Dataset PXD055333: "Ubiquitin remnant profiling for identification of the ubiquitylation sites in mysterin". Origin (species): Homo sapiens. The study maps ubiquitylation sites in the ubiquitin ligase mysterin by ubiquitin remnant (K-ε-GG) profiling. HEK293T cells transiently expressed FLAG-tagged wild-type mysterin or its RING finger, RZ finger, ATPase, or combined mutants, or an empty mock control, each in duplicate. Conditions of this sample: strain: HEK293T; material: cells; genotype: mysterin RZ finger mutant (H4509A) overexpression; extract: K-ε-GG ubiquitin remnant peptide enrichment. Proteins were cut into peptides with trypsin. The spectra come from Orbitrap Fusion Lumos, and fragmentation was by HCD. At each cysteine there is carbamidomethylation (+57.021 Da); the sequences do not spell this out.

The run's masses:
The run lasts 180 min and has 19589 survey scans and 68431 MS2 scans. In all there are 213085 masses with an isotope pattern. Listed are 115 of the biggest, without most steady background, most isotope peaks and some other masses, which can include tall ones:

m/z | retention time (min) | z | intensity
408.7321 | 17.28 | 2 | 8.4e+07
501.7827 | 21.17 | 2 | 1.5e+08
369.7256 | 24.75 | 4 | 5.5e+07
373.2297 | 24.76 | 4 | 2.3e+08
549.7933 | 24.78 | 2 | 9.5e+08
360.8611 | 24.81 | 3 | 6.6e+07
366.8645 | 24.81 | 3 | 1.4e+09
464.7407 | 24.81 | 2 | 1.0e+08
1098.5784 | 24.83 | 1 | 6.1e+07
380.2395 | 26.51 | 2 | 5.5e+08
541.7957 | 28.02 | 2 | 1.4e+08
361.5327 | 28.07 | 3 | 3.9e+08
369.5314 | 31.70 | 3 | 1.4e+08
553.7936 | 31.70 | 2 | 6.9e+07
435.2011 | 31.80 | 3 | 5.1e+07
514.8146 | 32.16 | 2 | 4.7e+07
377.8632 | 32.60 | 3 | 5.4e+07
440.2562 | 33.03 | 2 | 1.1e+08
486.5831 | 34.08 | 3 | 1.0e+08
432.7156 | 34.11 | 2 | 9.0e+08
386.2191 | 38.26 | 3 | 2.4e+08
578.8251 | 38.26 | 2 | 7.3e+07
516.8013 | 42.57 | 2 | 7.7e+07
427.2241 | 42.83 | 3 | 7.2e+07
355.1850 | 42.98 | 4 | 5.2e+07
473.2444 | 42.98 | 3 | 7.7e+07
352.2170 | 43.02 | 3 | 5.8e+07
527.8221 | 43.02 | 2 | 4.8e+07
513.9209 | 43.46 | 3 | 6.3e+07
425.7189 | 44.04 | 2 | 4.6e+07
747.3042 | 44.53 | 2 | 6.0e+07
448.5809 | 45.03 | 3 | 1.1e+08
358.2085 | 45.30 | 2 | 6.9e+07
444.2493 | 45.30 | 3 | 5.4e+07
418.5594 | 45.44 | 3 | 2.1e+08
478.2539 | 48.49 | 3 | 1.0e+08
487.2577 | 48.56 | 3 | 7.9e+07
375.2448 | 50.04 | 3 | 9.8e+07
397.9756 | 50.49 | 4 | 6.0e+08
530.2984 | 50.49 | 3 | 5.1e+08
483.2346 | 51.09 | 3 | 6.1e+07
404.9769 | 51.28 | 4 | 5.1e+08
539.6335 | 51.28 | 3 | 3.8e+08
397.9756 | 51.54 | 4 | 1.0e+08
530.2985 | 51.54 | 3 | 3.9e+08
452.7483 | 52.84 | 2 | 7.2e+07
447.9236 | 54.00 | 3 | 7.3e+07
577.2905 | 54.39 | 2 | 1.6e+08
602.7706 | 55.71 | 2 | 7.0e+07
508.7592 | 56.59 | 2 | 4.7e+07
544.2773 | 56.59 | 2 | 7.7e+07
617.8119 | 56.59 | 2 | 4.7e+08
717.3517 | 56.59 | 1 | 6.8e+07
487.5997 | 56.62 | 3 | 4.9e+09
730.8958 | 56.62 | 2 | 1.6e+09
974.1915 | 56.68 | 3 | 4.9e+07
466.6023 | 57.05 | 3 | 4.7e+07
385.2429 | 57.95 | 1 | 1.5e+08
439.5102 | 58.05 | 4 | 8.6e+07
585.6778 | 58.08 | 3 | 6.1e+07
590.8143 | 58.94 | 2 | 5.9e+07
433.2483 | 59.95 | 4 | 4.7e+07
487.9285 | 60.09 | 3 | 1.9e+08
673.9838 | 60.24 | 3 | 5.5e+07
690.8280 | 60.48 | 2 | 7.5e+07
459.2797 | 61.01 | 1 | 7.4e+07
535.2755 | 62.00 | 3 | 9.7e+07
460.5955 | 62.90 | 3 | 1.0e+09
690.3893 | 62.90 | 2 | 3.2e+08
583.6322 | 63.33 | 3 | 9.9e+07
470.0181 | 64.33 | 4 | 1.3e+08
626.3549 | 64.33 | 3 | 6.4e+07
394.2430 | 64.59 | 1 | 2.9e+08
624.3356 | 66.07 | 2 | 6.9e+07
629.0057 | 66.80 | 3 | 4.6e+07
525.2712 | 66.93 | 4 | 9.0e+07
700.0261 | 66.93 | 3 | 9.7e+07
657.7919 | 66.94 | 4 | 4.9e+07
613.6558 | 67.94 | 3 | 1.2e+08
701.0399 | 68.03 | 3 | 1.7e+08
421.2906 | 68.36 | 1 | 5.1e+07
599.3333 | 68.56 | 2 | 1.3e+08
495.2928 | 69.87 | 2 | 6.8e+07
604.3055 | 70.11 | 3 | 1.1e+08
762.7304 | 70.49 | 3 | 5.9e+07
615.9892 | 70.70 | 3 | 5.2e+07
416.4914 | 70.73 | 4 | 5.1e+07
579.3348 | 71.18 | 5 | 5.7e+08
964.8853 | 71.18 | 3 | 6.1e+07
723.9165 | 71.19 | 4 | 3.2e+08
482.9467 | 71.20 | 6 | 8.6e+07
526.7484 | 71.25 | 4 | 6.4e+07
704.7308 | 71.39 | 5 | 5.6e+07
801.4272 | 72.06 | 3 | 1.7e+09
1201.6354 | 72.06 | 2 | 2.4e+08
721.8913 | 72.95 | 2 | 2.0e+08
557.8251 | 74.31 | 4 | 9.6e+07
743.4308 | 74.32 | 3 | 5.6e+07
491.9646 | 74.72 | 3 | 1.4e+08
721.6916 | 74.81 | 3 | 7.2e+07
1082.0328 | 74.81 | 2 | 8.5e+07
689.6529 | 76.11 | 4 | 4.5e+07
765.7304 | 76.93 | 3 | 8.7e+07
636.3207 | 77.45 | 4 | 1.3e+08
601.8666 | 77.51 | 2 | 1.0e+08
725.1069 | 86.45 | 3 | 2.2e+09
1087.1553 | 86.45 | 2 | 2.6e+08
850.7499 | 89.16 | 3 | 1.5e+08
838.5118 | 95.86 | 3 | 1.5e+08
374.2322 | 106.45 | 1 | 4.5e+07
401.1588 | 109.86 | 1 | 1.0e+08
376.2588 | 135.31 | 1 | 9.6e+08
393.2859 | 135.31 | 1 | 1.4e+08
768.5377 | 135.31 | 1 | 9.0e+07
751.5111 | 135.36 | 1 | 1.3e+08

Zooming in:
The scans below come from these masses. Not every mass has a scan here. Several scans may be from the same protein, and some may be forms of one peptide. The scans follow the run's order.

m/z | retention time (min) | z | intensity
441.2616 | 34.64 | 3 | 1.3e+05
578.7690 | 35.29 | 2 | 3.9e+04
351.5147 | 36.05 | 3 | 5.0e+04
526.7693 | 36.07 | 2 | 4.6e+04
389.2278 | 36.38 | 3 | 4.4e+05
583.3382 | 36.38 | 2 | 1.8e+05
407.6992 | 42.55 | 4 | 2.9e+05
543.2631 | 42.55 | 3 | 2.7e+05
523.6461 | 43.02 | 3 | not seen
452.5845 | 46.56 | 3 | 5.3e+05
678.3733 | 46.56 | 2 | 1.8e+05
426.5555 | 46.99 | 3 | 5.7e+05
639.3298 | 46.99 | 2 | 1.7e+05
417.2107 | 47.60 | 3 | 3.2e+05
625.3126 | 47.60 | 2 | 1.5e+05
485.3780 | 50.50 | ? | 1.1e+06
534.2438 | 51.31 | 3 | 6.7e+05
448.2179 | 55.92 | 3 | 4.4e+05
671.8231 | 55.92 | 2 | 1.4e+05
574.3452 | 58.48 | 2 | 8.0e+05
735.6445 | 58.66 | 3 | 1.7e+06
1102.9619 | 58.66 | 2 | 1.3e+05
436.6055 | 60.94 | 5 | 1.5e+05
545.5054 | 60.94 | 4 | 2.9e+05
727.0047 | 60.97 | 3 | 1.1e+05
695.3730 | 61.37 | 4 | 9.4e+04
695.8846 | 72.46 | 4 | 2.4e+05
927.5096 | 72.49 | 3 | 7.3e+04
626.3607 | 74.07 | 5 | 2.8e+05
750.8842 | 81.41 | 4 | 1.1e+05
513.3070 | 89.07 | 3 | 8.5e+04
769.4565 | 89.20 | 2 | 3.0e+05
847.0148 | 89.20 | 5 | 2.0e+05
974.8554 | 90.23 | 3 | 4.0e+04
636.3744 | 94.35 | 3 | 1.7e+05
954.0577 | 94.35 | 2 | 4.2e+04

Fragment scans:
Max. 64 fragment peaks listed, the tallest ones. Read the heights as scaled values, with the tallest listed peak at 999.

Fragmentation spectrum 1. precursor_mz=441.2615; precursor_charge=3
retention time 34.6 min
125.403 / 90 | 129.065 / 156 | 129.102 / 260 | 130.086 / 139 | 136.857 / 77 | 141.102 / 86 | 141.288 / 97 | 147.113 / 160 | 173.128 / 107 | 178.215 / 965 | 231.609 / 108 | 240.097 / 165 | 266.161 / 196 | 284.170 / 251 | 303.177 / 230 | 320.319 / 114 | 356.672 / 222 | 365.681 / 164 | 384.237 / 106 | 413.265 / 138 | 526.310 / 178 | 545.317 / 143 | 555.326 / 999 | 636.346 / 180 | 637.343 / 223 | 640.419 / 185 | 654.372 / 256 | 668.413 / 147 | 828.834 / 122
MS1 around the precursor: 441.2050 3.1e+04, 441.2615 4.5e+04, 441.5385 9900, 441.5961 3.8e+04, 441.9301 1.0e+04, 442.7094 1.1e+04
Peptide call: RAVDLIQK(gg)HK
Assignment confidence: 99%
Peak annotations:
125.403 / 90 [unassigned] | 129.065 / 156 [unassigned] | 129.102 / 260 [y1-H2O+] | 130.086 / 139 [y1-NH3+] | 136.857 / 77 [unassigned] | 141.102 / 86 [unassigned] | 141.288 / 97 [unassigned] | 147.113 / 160 [y1+] | 173.128 / 107 [unassigned] | 178.215 / 965 [unassigned] | 231.609 / 108 [unassigned] | 240.097 / 165 [unassigned] | 266.161 / 196 [y2-H2O+] | 284.170 / 251 [y2+] | 303.177 / 230 [unassigned] | 320.319 / 114 [unassigned] | 356.672 / 222 [unassigned] | 365.681 / 164 [unassigned] | 384.237 / 106 [y5++] | 413.265 / 138 [unassigned] | 526.310 / 178 [y3+] | 545.317 / 143 [unassigned] | 555.326 / 999 [b5+] | 636.346 / 180 [unassigned] | 637.343 / 223 [y4-NH3+] | 640.419 / 185 [a6+] | 654.372 / 256 [y4+] | 668.413 / 147 [b6+] | 828.834 / 122 [unassigned]

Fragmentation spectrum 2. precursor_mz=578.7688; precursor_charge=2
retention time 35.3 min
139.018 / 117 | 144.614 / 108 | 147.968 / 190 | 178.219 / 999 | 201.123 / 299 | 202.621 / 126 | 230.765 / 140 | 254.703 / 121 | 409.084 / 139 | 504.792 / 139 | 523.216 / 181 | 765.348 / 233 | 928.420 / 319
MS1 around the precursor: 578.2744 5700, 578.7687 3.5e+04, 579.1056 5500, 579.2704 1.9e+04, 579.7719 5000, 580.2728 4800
Peptide call: DLYK(gg)CSEK
Assignment confidence: 90%
Peak annotations:
139.018 / 117 [unassigned] | 144.614 / 108 [unassigned] | 147.968 / 190 [unassigned] | 178.219 / 999 [unassigned] | 201.123 / 299 [a2+] | 202.621 / 126 [unassigned] | 230.765 / 140 [unassigned] | 254.703 / 121 [unassigned] | 409.084 / 139 [unassigned] | 504.792 / 139 [unassigned] | 523.216 / 181 [y4+] | 765.348 / 233 [y5+] | 928.420 / 319 [y6+]

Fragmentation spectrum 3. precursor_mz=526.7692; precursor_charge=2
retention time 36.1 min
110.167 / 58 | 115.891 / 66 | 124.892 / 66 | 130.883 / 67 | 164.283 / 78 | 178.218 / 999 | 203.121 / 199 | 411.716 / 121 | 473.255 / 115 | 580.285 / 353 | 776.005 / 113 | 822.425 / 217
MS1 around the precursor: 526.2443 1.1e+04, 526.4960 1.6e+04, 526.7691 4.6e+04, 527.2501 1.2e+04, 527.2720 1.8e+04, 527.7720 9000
Peptide call: MVK(gg)GFSNR
Assignment confidence: 90%
Peak annotations:
110.167 / 58 [unassigned] | 115.891 / 66 [unassigned] | 124.892 / 66 [unassigned] | 130.883 / 67 [unassigned] | 164.283 / 78 [unassigned] | 178.218 / 999 [unassigned] | 203.121 / 199 [a2+] | 411.716 / 121 [y6++] | 473.255 / 115 [b3+] | 580.285 / 353 [y5+] | 776.005 / 113 [unassigned] | 822.425 / 217 [y6+]

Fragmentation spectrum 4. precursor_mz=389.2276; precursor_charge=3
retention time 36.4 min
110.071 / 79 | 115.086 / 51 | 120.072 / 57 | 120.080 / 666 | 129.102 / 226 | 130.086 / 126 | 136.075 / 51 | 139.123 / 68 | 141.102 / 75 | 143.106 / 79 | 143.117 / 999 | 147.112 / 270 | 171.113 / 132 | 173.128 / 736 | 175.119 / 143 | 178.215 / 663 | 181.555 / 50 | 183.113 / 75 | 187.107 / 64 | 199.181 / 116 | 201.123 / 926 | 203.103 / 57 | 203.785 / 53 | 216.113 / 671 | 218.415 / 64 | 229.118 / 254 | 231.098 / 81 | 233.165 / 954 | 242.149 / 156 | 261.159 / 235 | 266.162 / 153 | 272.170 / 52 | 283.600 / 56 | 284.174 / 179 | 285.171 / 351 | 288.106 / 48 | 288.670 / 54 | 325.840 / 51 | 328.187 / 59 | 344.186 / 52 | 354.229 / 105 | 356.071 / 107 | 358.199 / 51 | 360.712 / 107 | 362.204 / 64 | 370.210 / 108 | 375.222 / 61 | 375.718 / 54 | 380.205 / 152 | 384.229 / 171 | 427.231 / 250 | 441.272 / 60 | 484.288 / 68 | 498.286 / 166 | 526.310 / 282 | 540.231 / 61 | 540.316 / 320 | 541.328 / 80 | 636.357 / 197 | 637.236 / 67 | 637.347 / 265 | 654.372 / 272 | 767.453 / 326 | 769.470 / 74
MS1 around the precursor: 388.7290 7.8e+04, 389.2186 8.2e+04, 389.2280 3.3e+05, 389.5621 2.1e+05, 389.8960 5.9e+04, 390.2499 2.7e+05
Relative to scan 1, this peptide measures about 156.10 Da lighter. The peaks in common include that scan's y1+, y2+, y3+, y4+ and y5++.
Peptide call: AVDLIQK(gg)HK
Assignment confidence: 99%
Peak annotations:
110.071 / 79 [imm. H] | 115.086 / 51 [unassigned] | 120.072 / 57 [unassigned] | 120.080 / 666 [unassigned] | 129.102 / 226 [y1-H2O+] | 130.086 / 126 [y1-NH3+] | 136.075 / 51 [unassigned] | 139.123 / 68 [unassigned] | 141.102 / 75 [unassigned] | 143.106 / 79 [unassigned] | 143.117 / 999 [a2+] | 147.112 / 270 [y1+] | 171.113 / 132 [b2+] | 173.128 / 736 [unassigned] | 175.119 / 143 [unassigned] | 178.215 / 663 [unassigned] | 181.555 / 50 [unassigned] | 183.113 / 75 [unassigned] | 187.107 / 64 [unassigned] | 199.181 / 116 [unassigned] | 201.123 / 926 [unassigned] | 203.103 / 57 [unassigned] | 203.785 / 53 [unassigned] | 216.113 / 671 [unassigned] | 218.415 / 64 [unassigned] | 229.118 / 254 [unassigned] | 231.098 / 81 [unassigned] | 233.165 / 954 [unassigned] | 242.149 / 156 [unassigned] | 261.159 / 235 [unassigned] | 266.162 / 153 [y2-H2O+] | 272.170 / 52 [unassigned] | 283.600 / 56 [unassigned] | 284.174 / 179 [y2+] | 285.171 / 351 [unassigned] | 288.106 / 48 [unassigned] | 288.670 / 54 [unassigned] | 325.840 / 51 [unassigned] | 328.187 / 59 [internal VDL] | 344.186 / 52 [unassigned] | 354.229 / 105 [unassigned] | 356.071 / 107 [unassigned] | 358.199 / 51 [unassigned] | 360.712 / 107 [unassigned] | 362.204 / 64 [unassigned] | 370.210 / 108 [unassigned] | 375.222 / 61 [unassigned] | 375.718 / 54 [y5-NH3++] | 380.205 / 152 [unassigned] | 384.229 / 171 [y5++] | 427.231 / 250 [unassigned] | 441.272 / 60 [internal VDLI] | 484.288 / 68 [internal IQK(gg)] | 498.286 / 166 [y7++] | 526.310 / 282 [y3+] | 540.231 / 61 [unassigned] | 540.316 / 320 [unassigned] | 541.328 / 80 [unassigned] | 636.357 / 197 [y4-H2O+] | 637.236 / 67 [unassigned] | 637.347 / 265 [y4-NH3+] | 654.372 / 272 [y4+] | 767.453 / 326 [y5+] | 769.470 / 74 [unassigned]

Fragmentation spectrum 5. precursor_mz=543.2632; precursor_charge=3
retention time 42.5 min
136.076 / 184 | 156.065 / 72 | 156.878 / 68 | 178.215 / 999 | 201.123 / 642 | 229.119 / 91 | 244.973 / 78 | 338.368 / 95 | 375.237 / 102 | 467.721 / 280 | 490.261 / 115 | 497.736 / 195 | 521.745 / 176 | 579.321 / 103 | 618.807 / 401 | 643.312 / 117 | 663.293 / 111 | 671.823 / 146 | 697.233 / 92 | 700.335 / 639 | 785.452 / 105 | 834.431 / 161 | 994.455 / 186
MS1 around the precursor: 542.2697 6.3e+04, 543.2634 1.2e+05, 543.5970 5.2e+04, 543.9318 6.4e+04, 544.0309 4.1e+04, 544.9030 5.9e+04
Peptide call: DLYK(gg)CSEKDSIR
Assignment confidence: 99%
Peak annotations:
136.076 / 184 [imm. Y] | 156.065 / 72 [unassigned] | 156.878 / 68 [unassigned] | 178.215 / 999 [unassigned] | 201.123 / 642 [a2+] | 229.119 / 91 [b2+] | 244.973 / 78 [unassigned] | 338.368 / 95 [unassigned] | 375.237 / 102 [y3+] | 467.721 / 280 [unassigned] | 490.261 / 115 [y4+] | 497.736 / 195 [y8++] | 521.745 / 176 [unassigned] | 579.321 / 103 [unassigned] | 618.807 / 401 [y9++] | 643.312 / 117 [unassigned] | 663.293 / 111 [unassigned] | 671.823 / 146 [unassigned] | 697.233 / 92 [unassigned] | 700.335 / 639 [y10++] | 785.452 / 105 [unassigned] | 834.431 / 161 [y7+] | 994.455 / 186 [y8+]

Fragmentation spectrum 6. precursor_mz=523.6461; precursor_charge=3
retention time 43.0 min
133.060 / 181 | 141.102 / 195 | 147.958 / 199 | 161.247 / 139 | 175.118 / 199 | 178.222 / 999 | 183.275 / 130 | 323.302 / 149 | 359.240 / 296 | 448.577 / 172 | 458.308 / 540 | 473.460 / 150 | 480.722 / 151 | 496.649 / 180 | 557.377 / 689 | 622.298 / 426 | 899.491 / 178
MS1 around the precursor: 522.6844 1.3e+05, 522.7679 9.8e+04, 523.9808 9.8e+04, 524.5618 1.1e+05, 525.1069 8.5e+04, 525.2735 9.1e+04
Peptide call: K(gg)QKASQNLVVLAR
Assignment confidence: 70%
Runners-up: KQK(gg)ASQNLVVLAR [20%]
These differ only in where the modification sits.
Peak annotations under the best match:
133.060 / 181 [unassigned] | 141.102 / 195 [unassigned] | 147.958 / 199 [unassigned] | 161.247 / 139 [unassigned] | 175.118 / 199 [y1+] | 178.222 / 999 [unassigned] | 183.275 / 130 [unassigned] | 323.302 / 149 [unassigned] | 359.240 / 296 [y3+] | 448.577 / 172 [unassigned] | 458.308 / 540 [y4+] | 473.460 / 150 [unassigned] | 480.722 / 151 [unassigned] | 496.649 / 180 [unassigned] | 557.377 / 689 [y5+] | 622.298 / 426 [unassigned] | 899.491 / 178 [unassigned]

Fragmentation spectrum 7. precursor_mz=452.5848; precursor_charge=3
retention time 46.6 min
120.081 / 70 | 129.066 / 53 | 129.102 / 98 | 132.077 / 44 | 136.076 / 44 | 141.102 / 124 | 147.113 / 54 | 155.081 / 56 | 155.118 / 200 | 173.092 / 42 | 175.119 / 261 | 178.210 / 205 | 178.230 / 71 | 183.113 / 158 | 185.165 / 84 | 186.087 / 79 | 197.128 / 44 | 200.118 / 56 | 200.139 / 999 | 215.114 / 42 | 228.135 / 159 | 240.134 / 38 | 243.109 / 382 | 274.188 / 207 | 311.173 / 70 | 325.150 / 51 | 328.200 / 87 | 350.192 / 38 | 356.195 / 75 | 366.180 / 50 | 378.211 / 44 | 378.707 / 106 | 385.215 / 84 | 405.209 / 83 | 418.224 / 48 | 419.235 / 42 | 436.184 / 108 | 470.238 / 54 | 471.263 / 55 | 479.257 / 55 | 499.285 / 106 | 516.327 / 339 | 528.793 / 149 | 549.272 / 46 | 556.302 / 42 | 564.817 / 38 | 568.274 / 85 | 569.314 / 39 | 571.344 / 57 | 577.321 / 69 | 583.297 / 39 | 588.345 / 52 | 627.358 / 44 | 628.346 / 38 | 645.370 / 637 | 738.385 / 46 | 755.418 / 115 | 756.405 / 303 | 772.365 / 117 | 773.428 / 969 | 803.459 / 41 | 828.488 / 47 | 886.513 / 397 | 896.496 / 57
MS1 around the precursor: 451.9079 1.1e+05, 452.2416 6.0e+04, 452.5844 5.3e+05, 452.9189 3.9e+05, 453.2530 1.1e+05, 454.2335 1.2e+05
Peptide call: NIGGQIQEK(gg)VR
Assignment confidence: 99%
Peak annotations:
120.081 / 70 [unassigned] | 129.066 / 53 [unassigned] | 129.102 / 98 [unassigned] | 132.077 / 44 [unassigned] | 136.076 / 44 [unassigned] | 141.102 / 124 [unassigned] | 147.113 / 54 [unassigned] | 155.081 / 56 [unassigned] | 155.118 / 200 [unassigned] | 173.092 / 42 [unassigned] | 175.119 / 261 [y1+] | 178.210 / 205 [unassigned] | 178.230 / 71 [unassigned] | 183.113 / 158 [unassigned] | 185.165 / 84 [unassigned] | 186.087 / 79 [internal GQ] | 197.128 / 44 [unassigned] | 200.118 / 56 [unassigned] | 200.139 / 999 [a2+] | 215.114 / 42 [unassigned] | 228.135 / 159 [b2+] | 240.134 / 38 [unassigned] | 243.109 / 382 [internal GGQ] | 274.188 / 207 [y2+] | 311.173 / 70 [unassigned] | 325.150 / 51 [b4-NH3+] | 328.200 / 87 [unassigned] | 350.192 / 38 [unassigned] | 356.195 / 75 [internal IGGQ] | 366.180 / 50 [unassigned] | 378.211 / 44 [y5-H2O++] | 378.707 / 106 [y5-NH3++] | 385.215 / 84 [unassigned] | 405.209 / 83 [unassigned] | 418.224 / 48 [unassigned] | 419.235 / 42 [unassigned] | 436.184 / 108 [unassigned] | 470.238 / 54 [b5+] | 471.263 / 55 [unassigned] | 479.257 / 55 [unassigned] | 499.285 / 106 [unassigned] | 516.327 / 339 [y3+] | 528.793 / 149 [unassigned] | 549.272 / 46 [unassigned] | 556.302 / 42 [y9-NH3++] | 564.817 / 38 [y9++] | 568.274 / 85 [unassigned] | 569.314 / 39 [unassigned] | 571.344 / 57 [unassigned] | 577.321 / 69 [unassigned] | 583.297 / 39 [unassigned] | 588.345 / 52 [unassigned] | 627.358 / 44 [y4-H2O+] | 628.346 / 38 [y4-NH3+] | 645.370 / 637 [y4+] | 738.385 / 46 [unassigned] | 755.418 / 115 [y5-H2O+] | 756.405 / 303 [y5-NH3+] | 772.365 / 117 [unassigned] | 773.428 / 969 [y5+] | 803.459 / 41 [unassigned] | 828.488 / 47 [unassigned] | 886.513 / 397 [y6+] | 896.496 / 57 [unassigned]

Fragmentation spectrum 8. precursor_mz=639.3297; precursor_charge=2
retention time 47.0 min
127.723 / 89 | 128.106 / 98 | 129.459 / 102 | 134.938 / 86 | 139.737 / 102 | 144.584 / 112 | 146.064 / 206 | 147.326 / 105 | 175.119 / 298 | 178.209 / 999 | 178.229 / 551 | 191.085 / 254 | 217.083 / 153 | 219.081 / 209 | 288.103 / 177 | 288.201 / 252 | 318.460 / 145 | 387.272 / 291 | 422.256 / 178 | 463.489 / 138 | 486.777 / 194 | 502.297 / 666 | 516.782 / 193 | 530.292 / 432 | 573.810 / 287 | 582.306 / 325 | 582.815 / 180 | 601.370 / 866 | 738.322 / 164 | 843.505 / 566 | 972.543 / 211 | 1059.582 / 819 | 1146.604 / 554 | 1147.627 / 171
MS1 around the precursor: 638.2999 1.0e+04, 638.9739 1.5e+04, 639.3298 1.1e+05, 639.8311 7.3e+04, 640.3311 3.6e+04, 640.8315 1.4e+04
Peptide call: MSSEK(gg)VDVLR
Assignment confidence: 99%
Peak annotations:
127.723 / 89 [unassigned] | 128.106 / 98 [unassigned] | 129.459 / 102 [unassigned] | 134.938 / 86 [unassigned] | 139.737 / 102 [unassigned] | 144.584 / 112 [unassigned] | 146.064 / 206 [unassigned] | 147.326 / 105 [unassigned] | 175.119 / 298 [y1+] | 178.209 / 999 [unassigned] | 178.229 / 551 [unassigned] | 191.085 / 254 [a2+] | 217.083 / 153 [internal SE] | 219.081 / 209 [b2+] | 288.103 / 177 [b3-H2O+] | 288.201 / 252 [y2+] | 318.460 / 145 [unassigned] | 387.272 / 291 [y3+] | 422.256 / 178 [y6++] | 463.489 / 138 [unassigned] | 486.777 / 194 [y7++] | 502.297 / 666 [y4+] | 516.782 / 193 [unassigned] | 530.292 / 432 [y8++] | 573.810 / 287 [y9++] | 582.306 / 325 [unassigned] | 582.815 / 180 [unassigned] | 601.370 / 866 [y5+] | 738.322 / 164 [unassigned] | 843.505 / 566 [y6+] | 972.543 / 211 [y7+] | 1059.582 / 819 [y8+] | 1146.604 / 554 [y9+] | 1147.627 / 171 [unassigned]

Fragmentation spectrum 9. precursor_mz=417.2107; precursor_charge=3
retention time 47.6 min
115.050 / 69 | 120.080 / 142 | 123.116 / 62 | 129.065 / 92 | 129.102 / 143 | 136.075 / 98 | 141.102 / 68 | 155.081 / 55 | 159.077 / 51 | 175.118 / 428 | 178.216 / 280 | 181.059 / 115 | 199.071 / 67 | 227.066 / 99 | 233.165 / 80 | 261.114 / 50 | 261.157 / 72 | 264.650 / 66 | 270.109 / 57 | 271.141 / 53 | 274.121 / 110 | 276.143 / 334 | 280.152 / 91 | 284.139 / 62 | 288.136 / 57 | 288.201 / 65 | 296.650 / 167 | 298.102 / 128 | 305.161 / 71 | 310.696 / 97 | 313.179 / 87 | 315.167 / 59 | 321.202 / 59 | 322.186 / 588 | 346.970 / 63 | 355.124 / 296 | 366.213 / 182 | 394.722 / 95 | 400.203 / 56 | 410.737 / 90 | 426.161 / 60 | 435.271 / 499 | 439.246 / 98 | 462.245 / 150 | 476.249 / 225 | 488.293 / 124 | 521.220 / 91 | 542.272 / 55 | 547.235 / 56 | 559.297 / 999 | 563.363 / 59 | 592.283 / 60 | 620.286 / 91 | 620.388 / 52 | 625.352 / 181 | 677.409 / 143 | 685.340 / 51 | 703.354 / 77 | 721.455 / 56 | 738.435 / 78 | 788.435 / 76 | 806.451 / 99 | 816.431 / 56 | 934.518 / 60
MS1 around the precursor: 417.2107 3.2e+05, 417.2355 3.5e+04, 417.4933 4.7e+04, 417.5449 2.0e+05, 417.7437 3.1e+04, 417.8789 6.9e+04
Peptide call: EDAGAEK(gg)IFR
Assignment confidence: 99%
Peak annotations:
115.050 / 69 [unassigned] | 120.080 / 142 [imm. F] | 123.116 / 62 [unassigned] | 129.065 / 92 [unassigned] | 129.102 / 143 [unassigned] | 136.075 / 98 [unassigned] | 141.102 / 68 [unassigned] | 155.081 / 55 [unassigned] | 159.077 / 51 [unassigned] | 175.118 / 428 [y1+] | 178.216 / 280 [unassigned] | 181.059 / 115 [unassigned] | 199.071 / 67 [unassigned] | 227.066 / 99 [b2-H2O+] | 233.165 / 80 [unassigned] | 261.114 / 50 [unassigned] | 261.157 / 72 [unassigned] | 264.650 / 66 [unassigned] | 270.109 / 57 [unassigned] | 271.141 / 53 [unassigned] | 274.121 / 110 [unassigned] | 276.143 / 334 [unassigned] | 280.152 / 91 [unassigned] | 284.139 / 62 [unassigned] | 288.136 / 57 [unassigned] | 288.201 / 65 [unassigned] | 296.650 / 167 [unassigned] | 298.102 / 128 [b3-H2O+] | 305.161 / 71 [y2-NH3+] | 310.696 / 97 [unassigned] | 313.179 / 87 [unassigned] | 315.167 / 59 [unassigned] | 321.202 / 59 [unassigned] | 322.186 / 588 [y2+] | 346.970 / 63 [unassigned] | 355.124 / 296 [b4-H2O+] | 366.213 / 182 [unassigned] | 394.722 / 95 [y5-H2O++] | 400.203 / 56 [unassigned] | 410.737 / 90 [unassigned] | 426.161 / 60 [b5-H2O+] | 435.271 / 499 [y3+] | 439.246 / 98 [y6++] | 462.245 / 150 [unassigned] | 476.249 / 225 [unassigned] | 488.293 / 124 [unassigned] | 521.220 / 91 [unassigned] | 542.272 / 55 [unassigned] | 547.235 / 56 [unassigned] | 559.297 / 999 [unassigned] | 563.363 / 59 [unassigned] | 592.283 / 60 [unassigned] | 620.286 / 91 [unassigned] | 620.388 / 52 [unassigned] | 625.352 / 181 [unassigned] | 677.409 / 143 [y4+] | 685.340 / 51 [unassigned] | 703.354 / 77 [unassigned] | 721.455 / 56 [unassigned] | 738.435 / 78 [unassigned] | 788.435 / 76 [y5-H2O+] | 806.451 / 99 [y5+] | 816.431 / 56 [unassigned] | 934.518 / 60 [y7+]

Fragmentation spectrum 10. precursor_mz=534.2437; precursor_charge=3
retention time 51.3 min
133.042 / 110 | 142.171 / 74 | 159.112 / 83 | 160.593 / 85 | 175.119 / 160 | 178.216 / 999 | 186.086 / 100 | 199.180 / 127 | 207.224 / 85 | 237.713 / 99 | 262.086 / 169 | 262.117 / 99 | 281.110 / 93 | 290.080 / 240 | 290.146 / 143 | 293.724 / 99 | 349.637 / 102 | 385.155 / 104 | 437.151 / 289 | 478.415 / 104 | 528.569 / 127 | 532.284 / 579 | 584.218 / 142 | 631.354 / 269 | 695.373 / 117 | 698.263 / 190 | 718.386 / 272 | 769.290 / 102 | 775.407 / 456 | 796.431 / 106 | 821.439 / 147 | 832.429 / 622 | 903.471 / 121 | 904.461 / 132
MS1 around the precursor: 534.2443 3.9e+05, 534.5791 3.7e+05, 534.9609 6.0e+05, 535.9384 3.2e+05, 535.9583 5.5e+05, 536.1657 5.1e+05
Peptide call: CEFFNAGGSVK(gg)DR
Assignment confidence: 99%
Peak annotations:
133.042 / 110 [a1+] | 142.171 / 74 [unassigned] | 159.112 / 83 [unassigned] | 160.593 / 85 [unassigned] | 175.119 / 160 [y1+] | 178.216 / 999 [unassigned] | 186.086 / 100 [internal NA] | 199.180 / 127 [unassigned] | 207.224 / 85 [unassigned] | 237.713 / 99 [unassigned] | 262.086 / 169 [a2+] | 262.117 / 99 [internal FN] | 281.110 / 93 [unassigned] | 290.080 / 240 [b2+] | 290.146 / 143 [y2+] | 293.724 / 99 [unassigned] | 349.637 / 102 [unassigned] | 385.155 / 104 [unassigned] | 437.151 / 289 [b3+] | 478.415 / 104 [unassigned] | 528.569 / 127 [p-NH3+++] | 532.284 / 579 [y3+] | 584.218 / 142 [b4+] | 631.354 / 269 [y4+] | 695.373 / 117 [unassigned] | 698.263 / 190 [b5+] | 718.386 / 272 [y5+] | 769.290 / 102 [b6+] | 775.407 / 456 [y6+] | 796.431 / 106 [unassigned] | 821.439 / 147 [unassigned] | 832.429 / 622 [y7+] | 903.471 / 121 [y8+] | 904.461 / 132 [unassigned]

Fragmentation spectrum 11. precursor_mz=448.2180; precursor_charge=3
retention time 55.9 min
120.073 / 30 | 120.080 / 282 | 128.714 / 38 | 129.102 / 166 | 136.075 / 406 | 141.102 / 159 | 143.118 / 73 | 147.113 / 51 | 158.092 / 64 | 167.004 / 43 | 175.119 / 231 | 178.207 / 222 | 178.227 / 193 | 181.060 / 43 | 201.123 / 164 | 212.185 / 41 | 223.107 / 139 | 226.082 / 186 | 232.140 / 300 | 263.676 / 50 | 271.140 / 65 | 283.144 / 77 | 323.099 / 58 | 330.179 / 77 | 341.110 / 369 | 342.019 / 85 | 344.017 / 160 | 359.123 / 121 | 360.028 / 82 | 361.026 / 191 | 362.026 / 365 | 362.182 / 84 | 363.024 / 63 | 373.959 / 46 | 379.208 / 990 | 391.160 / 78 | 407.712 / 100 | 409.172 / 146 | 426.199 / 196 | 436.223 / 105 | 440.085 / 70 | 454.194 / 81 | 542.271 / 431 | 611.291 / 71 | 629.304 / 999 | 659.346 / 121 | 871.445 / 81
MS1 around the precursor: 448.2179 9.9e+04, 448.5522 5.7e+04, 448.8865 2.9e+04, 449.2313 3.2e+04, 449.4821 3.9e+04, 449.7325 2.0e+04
Peptide call: ENDIK(gg)SYFGR
Assignment confidence: 99%
Peak annotations:
120.073 / 30 [unassigned] | 120.080 / 282 [imm. F] | 128.714 / 38 [unassigned] | 129.102 / 166 [unassigned] | 136.075 / 406 [imm. Y] | 141.102 / 159 [unassigned] | 143.118 / 73 [unassigned] | 147.113 / 51 [unassigned] | 158.092 / 64 [y1-NH3+] | 167.004 / 43 [unassigned] | 175.119 / 231 [y1+] | 178.207 / 222 [unassigned] | 178.227 / 193 [unassigned] | 181.060 / 43 [unassigned] | 201.123 / 164 [unassigned] | 212.185 / 41 [unassigned] | 223.107 / 139 [unassigned] | 226.082 / 186 [b2-H2O+] | 232.140 / 300 [y2+] | 263.676 / 50 [unassigned] | 271.140 / 65 [unassigned] | 283.144 / 77 [unassigned] | 323.099 / 58 [unassigned] | 330.179 / 77 [internal K(gg)S] | 341.110 / 369 [b3-H2O+] | 342.019 / 85 [unassigned] | 344.017 / 160 [unassigned] | 359.123 / 121 [b3+] | 360.028 / 82 [unassigned] | 361.026 / 191 [unassigned] | 362.026 / 365 [unassigned] | 362.182 / 84 [y3-NH3+] | 363.024 / 63 [unassigned] | 373.959 / 46 [unassigned] | 379.208 / 990 [y3+] | 391.160 / 78 [unassigned] | 407.712 / 100 [unassigned] | 409.172 / 146 [unassigned] | 426.199 / 196 [unassigned] | 436.223 / 105 [y6++] | 440.085 / 70 [unassigned] | 454.194 / 81 [b4-H2O+] | 542.271 / 431 [y4+] | 611.291 / 71 [y5-H2O+] | 629.304 / 999 [y5+] | 659.346 / 121 [unassigned] | 871.445 / 81 [y6+]

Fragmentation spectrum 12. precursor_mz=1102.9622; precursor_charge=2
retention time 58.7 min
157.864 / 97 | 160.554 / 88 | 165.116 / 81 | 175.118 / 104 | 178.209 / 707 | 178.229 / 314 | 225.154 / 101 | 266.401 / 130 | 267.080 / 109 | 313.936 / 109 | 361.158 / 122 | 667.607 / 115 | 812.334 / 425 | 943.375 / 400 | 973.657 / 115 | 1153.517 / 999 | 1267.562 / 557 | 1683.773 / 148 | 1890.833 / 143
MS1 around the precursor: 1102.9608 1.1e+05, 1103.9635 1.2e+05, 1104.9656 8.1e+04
Peptide call: ETMCSSK(gg)NPIMSQCFDR
Assignment confidence: 90%
Peak annotations:
157.864 / 97 [unassigned] | 160.554 / 88 [unassigned] | 165.116 / 81 [unassigned] | 175.118 / 104 [y1+] | 178.209 / 707 [unassigned] | 178.229 / 314 [unassigned] | 225.154 / 101 [unassigned] | 266.401 / 130 [unassigned] | 267.080 / 109 [unassigned] | 313.936 / 109 [unassigned] | 361.158 / 122 [unassigned] | 667.607 / 115 [unassigned] | 812.334 / 425 [y6+] | 943.375 / 400 [y7+] | 973.657 / 115 [unassigned] | 1153.517 / 999 [y9+] | 1267.562 / 557 [y10+] | 1683.773 / 148 [y13+] | 1890.833 / 143 [unassigned]

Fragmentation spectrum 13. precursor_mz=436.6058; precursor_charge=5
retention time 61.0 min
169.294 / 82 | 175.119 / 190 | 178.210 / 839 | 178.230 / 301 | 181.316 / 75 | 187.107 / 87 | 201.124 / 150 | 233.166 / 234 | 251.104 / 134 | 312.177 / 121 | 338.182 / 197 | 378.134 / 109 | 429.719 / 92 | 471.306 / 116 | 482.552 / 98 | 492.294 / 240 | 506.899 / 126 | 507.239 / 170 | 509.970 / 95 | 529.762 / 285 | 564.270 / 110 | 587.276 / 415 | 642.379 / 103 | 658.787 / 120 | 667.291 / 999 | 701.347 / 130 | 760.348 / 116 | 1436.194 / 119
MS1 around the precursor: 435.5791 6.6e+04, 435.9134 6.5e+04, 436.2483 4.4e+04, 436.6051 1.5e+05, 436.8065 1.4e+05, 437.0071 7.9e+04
Peptide call: LFDDLK(gg)CDAERENFHR
Assignment confidence: 90%
Peak annotations:
169.294 / 82 [unassigned] | 175.119 / 190 [y1+] | 178.210 / 839 [unassigned] | 178.230 / 301 [unassigned] | 181.316 / 75 [unassigned] | 187.107 / 87 [unassigned] | 201.124 / 150 [unassigned] | 233.166 / 234 [a2+] | 251.104 / 134 [unassigned] | 312.177 / 121 [y2+] | 338.182 / 197 [unassigned] | 378.134 / 109 [unassigned] | 429.719 / 92 [y6++] | 471.306 / 116 [unassigned] | 482.552 / 98 [unassigned] | 492.294 / 240 [unassigned] | 506.899 / 126 [unassigned] | 507.239 / 170 [unassigned] | 509.970 / 95 [unassigned] | 529.762 / 285 [y8++] | 564.270 / 110 [unassigned] | 587.276 / 415 [y9++] | 642.379 / 103 [unassigned] | 658.787 / 120 [y10-NH3++] | 667.291 / 999 [y10++] | 701.347 / 130 [unassigned] | 760.348 / 116 [unassigned] | 1436.194 / 119 [unassigned]

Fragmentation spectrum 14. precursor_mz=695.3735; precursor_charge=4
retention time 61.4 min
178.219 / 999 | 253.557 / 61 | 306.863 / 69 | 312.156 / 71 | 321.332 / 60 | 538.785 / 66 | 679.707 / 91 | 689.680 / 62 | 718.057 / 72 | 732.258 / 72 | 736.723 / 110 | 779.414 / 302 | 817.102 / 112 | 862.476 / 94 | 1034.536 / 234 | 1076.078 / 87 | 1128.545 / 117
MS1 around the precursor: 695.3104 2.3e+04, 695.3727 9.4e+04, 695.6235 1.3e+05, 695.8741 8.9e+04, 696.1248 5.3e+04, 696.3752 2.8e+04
Peptide call: no peptide assigned

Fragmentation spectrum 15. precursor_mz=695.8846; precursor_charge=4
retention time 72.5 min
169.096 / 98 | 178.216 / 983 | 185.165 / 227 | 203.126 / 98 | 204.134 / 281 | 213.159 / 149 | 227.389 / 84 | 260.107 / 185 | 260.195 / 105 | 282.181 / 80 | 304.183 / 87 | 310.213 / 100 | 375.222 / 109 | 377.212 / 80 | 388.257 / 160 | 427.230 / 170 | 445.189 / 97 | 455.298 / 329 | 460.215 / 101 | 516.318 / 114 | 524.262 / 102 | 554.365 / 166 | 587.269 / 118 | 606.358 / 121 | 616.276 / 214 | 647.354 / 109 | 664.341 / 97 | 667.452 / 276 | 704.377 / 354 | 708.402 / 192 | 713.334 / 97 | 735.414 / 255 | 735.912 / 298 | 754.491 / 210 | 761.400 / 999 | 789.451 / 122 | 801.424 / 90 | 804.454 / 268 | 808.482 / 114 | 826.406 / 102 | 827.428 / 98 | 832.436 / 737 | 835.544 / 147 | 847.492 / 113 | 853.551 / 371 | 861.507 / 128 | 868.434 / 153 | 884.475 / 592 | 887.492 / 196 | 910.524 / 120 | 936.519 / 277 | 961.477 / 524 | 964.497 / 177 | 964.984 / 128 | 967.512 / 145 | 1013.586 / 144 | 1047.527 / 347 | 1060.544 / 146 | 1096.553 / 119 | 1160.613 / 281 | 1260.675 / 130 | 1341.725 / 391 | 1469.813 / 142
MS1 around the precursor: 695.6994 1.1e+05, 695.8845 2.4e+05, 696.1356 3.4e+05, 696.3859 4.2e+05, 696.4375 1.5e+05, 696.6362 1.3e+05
Peptide call: VLK(gg)VLSVCPSNKPAIVEAGGMQALGK
Assignment confidence: 99%
Peak annotations:
169.096 / 98 [internal PA] | 178.216 / 983 [unassigned] | 185.165 / 227 [a2+] | 203.126 / 98 [unassigned] | 204.134 / 281 [y2+] | 213.159 / 149 [b2+] | 227.389 / 84 [unassigned] | 260.107 / 185 [internal VC] | 260.195 / 105 [unassigned] | 282.181 / 80 [internal PAI] | 304.183 / 87 [unassigned] | 310.213 / 100 [unassigned] | 375.222 / 109 [unassigned] | 377.212 / 80 [unassigned] | 388.257 / 160 [y4+] | 427.230 / 170 [internal PSNK] | 445.189 / 97 [unassigned] | 455.298 / 329 [b3+] | 460.215 / 101 [unassigned] | 516.318 / 114 [y5+] | 524.262 / 102 [unassigned] | 554.365 / 166 [b4+] | 587.269 / 118 [unassigned] | 606.358 / 121 [unassigned] | 616.276 / 214 [unassigned] | 647.354 / 109 [y6+] | 664.341 / 97 [unassigned] | 667.452 / 276 [b5+] | 704.377 / 354 [y7+] | 708.402 / 192 [unassigned] | 713.334 / 97 [unassigned] | 735.414 / 255 [y15++] | 735.912 / 298 [y15++ isotope] | 754.491 / 210 [b6+] | 761.400 / 999 [y8+] | 789.451 / 122 [unassigned] | 801.424 / 90 [unassigned] | 804.454 / 268 [b14++] | 808.482 / 114 [unassigned] | 826.406 / 102 [unassigned] | 827.428 / 98 [y17-NH3++] | 832.436 / 737 [y9+] | 835.544 / 147 [b7-H2O+] | 847.492 / 113 [unassigned] | 853.551 / 371 [b7+] | 861.507 / 128 [unassigned] | 868.434 / 153 [unassigned] | 884.475 / 592 [y18++] | 887.492 / 196 [unassigned] | 910.524 / 120 [b16++] | 936.519 / 277 [unassigned] | 961.477 / 524 [y10+] | 964.497 / 177 [y19++] | 964.984 / 128 [unassigned] | 967.512 / 145 [unassigned] | 1013.586 / 144 [b8+] | 1047.527 / 347 [unassigned] | 1060.544 / 146 [y11+] | 1096.553 / 119 [unassigned] | 1160.613 / 281 [unassigned] | 1260.675 / 130 [unassigned] | 1341.725 / 391 [y14+] | 1469.813 / 142 [y15+]

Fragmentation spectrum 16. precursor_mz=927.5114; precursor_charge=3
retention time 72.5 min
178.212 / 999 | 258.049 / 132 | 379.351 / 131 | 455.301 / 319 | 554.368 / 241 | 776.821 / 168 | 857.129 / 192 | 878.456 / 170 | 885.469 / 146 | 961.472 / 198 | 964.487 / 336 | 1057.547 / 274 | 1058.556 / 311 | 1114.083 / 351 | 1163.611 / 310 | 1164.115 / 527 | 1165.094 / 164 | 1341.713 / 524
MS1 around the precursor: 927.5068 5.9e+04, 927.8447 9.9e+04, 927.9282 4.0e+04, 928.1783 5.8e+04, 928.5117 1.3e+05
Same neutral mass as scan 15, at another charge and at about the same time. Recurring here: scan 15's b3+, b4+, y10+, y14+ and y19++.
Peptide call: VLK(gg)VLSVCPSNKPAIVEAGGMQALGK
Assignment confidence: 60%
Peak annotations:
178.212 / 999 [unassigned] | 258.049 / 132 [unassigned] | 379.351 / 131 [unassigned] | 455.301 / 319 [b3+] | 554.368 / 241 [b4+] | 776.821 / 168 [unassigned] | 857.129 / 192 [unassigned] | 878.456 / 170 [unassigned] | 885.469 / 146 [unassigned] | 961.472 / 198 [y10+] | 964.487 / 336 [y19++] | 1057.547 / 274 [y21++] | 1058.556 / 311 [unassigned] | 1114.083 / 351 [y22++] | 1163.611 / 310 [y23++] | 1164.115 / 527 [y23++ isotope] | 1165.094 / 164 [unassigned] | 1341.713 / 524 [y14+]

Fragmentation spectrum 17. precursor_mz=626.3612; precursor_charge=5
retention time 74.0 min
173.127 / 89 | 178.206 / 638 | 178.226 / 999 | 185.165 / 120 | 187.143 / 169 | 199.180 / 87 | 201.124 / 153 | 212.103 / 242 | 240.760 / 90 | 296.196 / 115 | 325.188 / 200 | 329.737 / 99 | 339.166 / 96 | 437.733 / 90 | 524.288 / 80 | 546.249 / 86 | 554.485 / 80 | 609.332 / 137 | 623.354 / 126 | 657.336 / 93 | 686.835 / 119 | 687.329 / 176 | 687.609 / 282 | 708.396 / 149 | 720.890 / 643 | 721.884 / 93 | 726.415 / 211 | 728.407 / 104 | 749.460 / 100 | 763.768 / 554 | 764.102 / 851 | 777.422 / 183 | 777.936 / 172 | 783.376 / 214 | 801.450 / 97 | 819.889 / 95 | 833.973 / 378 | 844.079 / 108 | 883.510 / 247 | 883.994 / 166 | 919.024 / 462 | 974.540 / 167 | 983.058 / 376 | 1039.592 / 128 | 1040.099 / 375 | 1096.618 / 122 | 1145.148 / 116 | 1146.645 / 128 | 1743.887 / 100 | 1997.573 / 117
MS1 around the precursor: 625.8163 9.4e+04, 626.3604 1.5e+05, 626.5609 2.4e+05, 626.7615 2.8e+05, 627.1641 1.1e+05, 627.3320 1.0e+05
Peptide call: none found

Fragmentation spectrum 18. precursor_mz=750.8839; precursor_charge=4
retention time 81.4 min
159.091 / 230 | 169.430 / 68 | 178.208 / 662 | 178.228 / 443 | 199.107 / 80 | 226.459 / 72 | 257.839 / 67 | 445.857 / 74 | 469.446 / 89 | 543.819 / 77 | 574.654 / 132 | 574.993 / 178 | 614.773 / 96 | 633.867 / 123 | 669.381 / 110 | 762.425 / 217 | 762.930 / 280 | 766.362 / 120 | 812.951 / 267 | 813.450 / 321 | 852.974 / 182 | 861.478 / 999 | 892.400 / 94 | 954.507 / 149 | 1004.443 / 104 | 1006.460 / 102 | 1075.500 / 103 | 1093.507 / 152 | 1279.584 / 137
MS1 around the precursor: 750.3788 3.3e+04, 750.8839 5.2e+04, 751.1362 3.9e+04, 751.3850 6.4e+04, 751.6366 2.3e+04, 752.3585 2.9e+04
Peptide call: YK(gg)SLCPETWPTWAGRPQDGVAVLVR
Assignment confidence: 90%
Peak annotations:
159.091 / 230 [imm. W] | 169.430 / 68 [unassigned] | 178.208 / 662 [unassigned] | 178.228 / 443 [unassigned] | 199.107 / 80 [internal PT] | 226.459 / 72 [unassigned] | 257.839 / 67 [unassigned] | 445.857 / 74 [unassigned] | 469.446 / 89 [unassigned] | 543.819 / 77 [unassigned] | 574.654 / 132 [y16+++] | 574.993 / 178 [y16+++ isotope] | 614.773 / 96 [unassigned] | 633.867 / 123 [y12++] | 669.381 / 110 [y13++] | 762.425 / 217 [y14++] | 762.930 / 280 [y14++ isotope] | 766.362 / 120 [b5+] | 812.951 / 267 [y15++] | 813.450 / 321 [y15++ isotope] | 852.974 / 182 [y16-NH3++] | 861.478 / 999 [y16++] | 892.400 / 94 [unassigned] | 954.507 / 149 [y17++] | 1004.443 / 104 [unassigned] | 1006.460 / 102 [unassigned] | 1075.500 / 103 [b8-H2O+] | 1093.507 / 152 [b8+] | 1279.584 / 137 [b9+]

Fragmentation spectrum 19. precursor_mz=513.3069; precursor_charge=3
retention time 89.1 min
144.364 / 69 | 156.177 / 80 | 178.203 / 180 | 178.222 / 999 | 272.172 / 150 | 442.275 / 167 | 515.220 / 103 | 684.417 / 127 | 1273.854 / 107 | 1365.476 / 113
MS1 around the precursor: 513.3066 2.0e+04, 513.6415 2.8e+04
Peptide call: DNALTLLIK(gg)AVPR
Assignment confidence: 90%
Peak annotations:
144.364 / 69 [unassigned] | 156.177 / 80 [unassigned] | 178.203 / 180 [unassigned] | 178.222 / 999 [unassigned] | 272.172 / 150 [y2+] | 442.275 / 167 [y4+] | 515.220 / 103 [unassigned] | 684.417 / 127 [y5+] | 1273.854 / 107 [unassigned] | 1365.476 / 113 [unassigned]

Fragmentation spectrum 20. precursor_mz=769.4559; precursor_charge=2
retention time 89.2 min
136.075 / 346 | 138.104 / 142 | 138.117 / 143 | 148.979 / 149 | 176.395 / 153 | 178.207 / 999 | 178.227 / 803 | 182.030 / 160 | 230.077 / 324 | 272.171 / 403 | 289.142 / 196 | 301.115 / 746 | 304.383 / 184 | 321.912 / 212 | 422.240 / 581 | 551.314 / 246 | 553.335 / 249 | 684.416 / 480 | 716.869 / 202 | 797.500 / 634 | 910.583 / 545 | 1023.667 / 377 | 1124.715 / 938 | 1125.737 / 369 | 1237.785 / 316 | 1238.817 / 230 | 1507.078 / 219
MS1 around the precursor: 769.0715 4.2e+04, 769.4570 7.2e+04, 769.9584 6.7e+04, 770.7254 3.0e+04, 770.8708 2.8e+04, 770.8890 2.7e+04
Peptide call: DNALTLLIK(gg)AVPR
Assignment confidence: 99%
Peak annotations:
136.075 / 346 [unassigned] | 138.104 / 142 [unassigned] | 138.117 / 143 [unassigned] | 148.979 / 149 [unassigned] | 176.395 / 153 [unassigned] | 178.207 / 999 [unassigned] | 178.227 / 803 [unassigned] | 182.030 / 160 [unassigned] | 230.077 / 324 [b2+] | 272.171 / 403 [y2+] | 289.142 / 196 [unassigned] | 301.115 / 746 [b3+] | 304.383 / 184 [unassigned] | 321.912 / 212 [unassigned] | 422.240 / 581 [unassigned] | 551.314 / 246 [unassigned] | 553.335 / 249 [unassigned] | 684.416 / 480 [y5+] | 716.869 / 202 [unassigned] | 797.500 / 634 [y6+] | 910.583 / 545 [y7+] | 1023.667 / 377 [y8+] | 1124.715 / 938 [y9+] | 1125.737 / 369 [unassigned] | 1237.785 / 316 [unassigned] | 1238.817 / 230 [unassigned] | 1507.078 / 219 [unassigned]

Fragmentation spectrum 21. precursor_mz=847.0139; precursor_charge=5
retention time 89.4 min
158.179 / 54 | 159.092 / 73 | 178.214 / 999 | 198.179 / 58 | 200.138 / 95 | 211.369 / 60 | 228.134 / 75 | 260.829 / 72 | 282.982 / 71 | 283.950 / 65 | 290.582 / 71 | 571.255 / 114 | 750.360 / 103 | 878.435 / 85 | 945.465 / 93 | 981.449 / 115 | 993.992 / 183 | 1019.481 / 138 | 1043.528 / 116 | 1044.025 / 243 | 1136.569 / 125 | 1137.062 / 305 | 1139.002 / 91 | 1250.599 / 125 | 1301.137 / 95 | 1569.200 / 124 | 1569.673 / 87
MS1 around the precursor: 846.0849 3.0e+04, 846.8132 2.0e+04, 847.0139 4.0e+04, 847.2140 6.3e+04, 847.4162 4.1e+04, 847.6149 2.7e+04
Peptide call: NLATAFM(ox)IIHHPESTPHQSK(gg)ETQPEIGSSQESADAALK
Assignment confidence: 60%
Peak annotations:
158.179 / 54 [unassigned] | 159.092 / 73 [unassigned] | 178.214 / 999 [unassigned] | 198.179 / 58 [unassigned] | 200.138 / 95 [a2+] | 211.369 / 60 [unassigned] | 228.134 / 75 [b2+] | 260.829 / 72 [unassigned] | 282.982 / 71 [unassigned] | 283.950 / 65 [unassigned] | 290.582 / 71 [unassigned] | 571.255 / 114 [unassigned] | 750.360 / 103 [unassigned] | 878.435 / 85 [b8+] | 945.465 / 93 [unassigned] | 981.449 / 115 [unassigned] | 993.992 / 183 [unassigned] | 1019.481 / 138 [y10+] | 1043.528 / 116 [unassigned] | 1044.025 / 243 [unassigned] | 1136.569 / 125 [unassigned] | 1137.062 / 305 [unassigned] | 1139.002 / 91 [unassigned] | 1250.599 / 125 [b21++] | 1301.137 / 95 [b22++] | 1569.200 / 124 [unassigned] | 1569.673 / 87 [unassigned]

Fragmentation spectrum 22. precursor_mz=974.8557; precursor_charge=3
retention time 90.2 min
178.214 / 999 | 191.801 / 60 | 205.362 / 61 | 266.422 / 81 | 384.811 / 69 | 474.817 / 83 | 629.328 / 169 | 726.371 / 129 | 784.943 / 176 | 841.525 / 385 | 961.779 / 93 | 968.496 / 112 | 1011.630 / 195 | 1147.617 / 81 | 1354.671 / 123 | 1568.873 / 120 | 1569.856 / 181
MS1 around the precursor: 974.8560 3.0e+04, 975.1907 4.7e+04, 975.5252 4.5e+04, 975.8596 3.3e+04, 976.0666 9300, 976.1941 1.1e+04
Peptide call: DGTLK(gg)PGDTIIEPTSGNTGIGLALAAAVR
Assignment confidence: 60%
Peak annotations:
178.214 / 999 [unassigned] | 191.801 / 60 [unassigned] | 205.362 / 61 [unassigned] | 266.422 / 81 [unassigned] | 384.811 / 69 [unassigned] | 474.817 / 83 [unassigned] | 629.328 / 169 [b5+] | 726.371 / 129 [b6+] | 784.943 / 176 [y17++] | 841.525 / 385 [y9+] | 961.779 / 93 [unassigned] | 968.496 / 112 [unassigned] | 1011.630 / 195 [y11+] | 1147.617 / 81 [y24++] | 1354.671 / 123 [b12+] | 1568.873 / 120 [y17+] | 1569.856 / 181 [unassigned]

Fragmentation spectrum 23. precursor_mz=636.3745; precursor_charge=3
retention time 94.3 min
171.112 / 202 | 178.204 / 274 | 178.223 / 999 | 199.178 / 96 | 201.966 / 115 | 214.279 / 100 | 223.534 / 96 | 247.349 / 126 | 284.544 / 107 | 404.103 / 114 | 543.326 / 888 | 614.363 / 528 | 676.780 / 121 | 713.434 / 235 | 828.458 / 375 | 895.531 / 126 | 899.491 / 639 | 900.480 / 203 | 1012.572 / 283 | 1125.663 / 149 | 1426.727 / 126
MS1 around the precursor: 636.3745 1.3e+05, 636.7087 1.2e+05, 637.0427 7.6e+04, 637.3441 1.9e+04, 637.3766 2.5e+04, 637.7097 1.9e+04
Peptide call: GIQGLAK(gg)LIADVAPSAIR
Assignment confidence: 90%
Peak annotations:
171.112 / 202 [b2+] | 178.204 / 274 [unassigned] | 178.223 / 999 [unassigned] | 199.178 / 96 [unassigned] | 201.966 / 115 [unassigned] | 214.279 / 100 [unassigned] | 223.534 / 96 [unassigned] | 247.349 / 126 [unassigned] | 284.544 / 107 [unassigned] | 404.103 / 114 [unassigned] | 543.326 / 888 [y5+] | 614.363 / 528 [y6+] | 676.780 / 121 [unassigned] | 713.434 / 235 [y7+] | 828.458 / 375 [y8+] | 895.531 / 126 [b8+] | 899.491 / 639 [y9+] | 900.480 / 203 [unassigned] | 1012.572 / 283 [y10+] | 1125.663 / 149 [y11+] | 1426.727 / 126 [unassigned]

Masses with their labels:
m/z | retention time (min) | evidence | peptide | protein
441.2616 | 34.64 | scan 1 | RAVDLIQK(gg)HK | FEN1
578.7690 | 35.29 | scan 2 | DLYK(gg)CSEK | UNC45A
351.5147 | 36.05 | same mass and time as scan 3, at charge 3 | MVK(gg)GFSNR | XPC
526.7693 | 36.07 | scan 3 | MVK(gg)GFSNR | XPC
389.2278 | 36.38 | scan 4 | AVDLIQK(gg)HK | FEN1
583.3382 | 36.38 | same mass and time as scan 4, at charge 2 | AVDLIQK(gg)HK | FEN1
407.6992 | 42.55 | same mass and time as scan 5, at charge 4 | DLYK(gg)CSEKDSIR | UNC45A
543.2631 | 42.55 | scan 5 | DLYK(gg)CSEKDSIR | UNC45A
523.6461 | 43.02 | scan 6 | K(gg)QKASQNLVVLAR (site uncertain) | UNC45A
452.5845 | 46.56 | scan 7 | NIGGQIQEK(gg)VR | UNC45A
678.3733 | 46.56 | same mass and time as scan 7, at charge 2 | NIGGQIQEK(gg)VR | UNC45A
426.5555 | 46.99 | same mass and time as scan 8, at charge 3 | MSSEK(gg)VDVLR | CBS
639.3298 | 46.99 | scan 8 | MSSEK(gg)VDVLR | CBS
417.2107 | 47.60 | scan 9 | EDAGAEK(gg)IFR | UNC45A
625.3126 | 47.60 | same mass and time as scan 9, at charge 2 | EDAGAEK(gg)IFR | UNC45A
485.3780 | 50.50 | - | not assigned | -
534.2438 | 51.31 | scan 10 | CEFFNAGGSVK(gg)DR | CBS
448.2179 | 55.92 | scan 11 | ENDIK(gg)SYFGR | FEN1
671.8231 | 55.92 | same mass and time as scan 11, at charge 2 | ENDIK(gg)SYFGR | FEN1
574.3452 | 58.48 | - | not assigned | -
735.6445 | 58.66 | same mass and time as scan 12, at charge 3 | ETMCSSK(gg)NPIMSQCFDR | MYO1C
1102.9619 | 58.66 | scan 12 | ETMCSSK(gg)NPIMSQCFDR | MYO1C
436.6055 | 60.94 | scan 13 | LFDDLK(gg)CDAERENFHR | UNC45A
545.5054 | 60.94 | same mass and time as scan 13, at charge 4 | LFDDLK(gg)CDAERENFHR | UNC45A
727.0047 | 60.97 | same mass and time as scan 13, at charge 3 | LFDDLK(gg)CDAERENFHR | UNC45A
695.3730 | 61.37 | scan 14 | not assigned | -
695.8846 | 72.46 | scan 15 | VLK(gg)VLSVCPSNKPAIVEAGGMQALGK | JUP
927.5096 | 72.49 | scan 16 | VLK(gg)VLSVCPSNKPAIVEAGGMQALGK (uncertain) | JUP, if the peptide is right
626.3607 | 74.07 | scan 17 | not assigned | -
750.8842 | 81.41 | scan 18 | YK(gg)SLCPETWPTWAGRPQDGVAVLVR | MYO1C
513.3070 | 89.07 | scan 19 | DNALTLLIK(gg)AVPR | UNC45A
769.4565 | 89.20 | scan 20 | DNALTLLIK(gg)AVPR | UNC45A
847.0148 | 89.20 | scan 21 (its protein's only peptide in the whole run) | NLATAFM(ox)IIHHPESTPHQSK(gg)ETQPEIGSSQESADAALK (uncertain) | TXLNB, if the peptide is right (rests on one peptide)
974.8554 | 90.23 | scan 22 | DGTLK(gg)PGDTIIEPTSGNTGIGLALAAAVR (uncertain) | CBS, if the peptide is right
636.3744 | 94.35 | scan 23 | GIQGLAK(gg)LIADVAPSAIR | FEN1
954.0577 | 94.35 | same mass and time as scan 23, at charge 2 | GIQGLAK(gg)LIADVAPSAIR | FEN1

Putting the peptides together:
- Scans 1, 4, 11 and 23: 4 peptides of Flap endonuclease 1 (FEN1, P39748). These scans cover residues 2-29 and 245-254 of its 380 residues.
- Scans 2, 5, 6, 7, 9, 13, 19 and 20: 7 peptides of Protein unc-45 homolog A (UNC45A, Q9H3U1). These scans cover residues 134-144, 171-193, 313-325, 378-393 and 484-495 of its 944 residues.
- Scans 8 and 10: 2 peptides of Cystathionine beta-synthase (CBS, P35520). These scans cover residues 109-121 and 173-182 of its 551 residues. Scan 22 may belong here too.
- Scans 12 and 18: 2 peptides of Unconventional myosin-Ic (MYO1C, O00159). These scans cover residues 572-588 and 675-699 of its 1063 residues.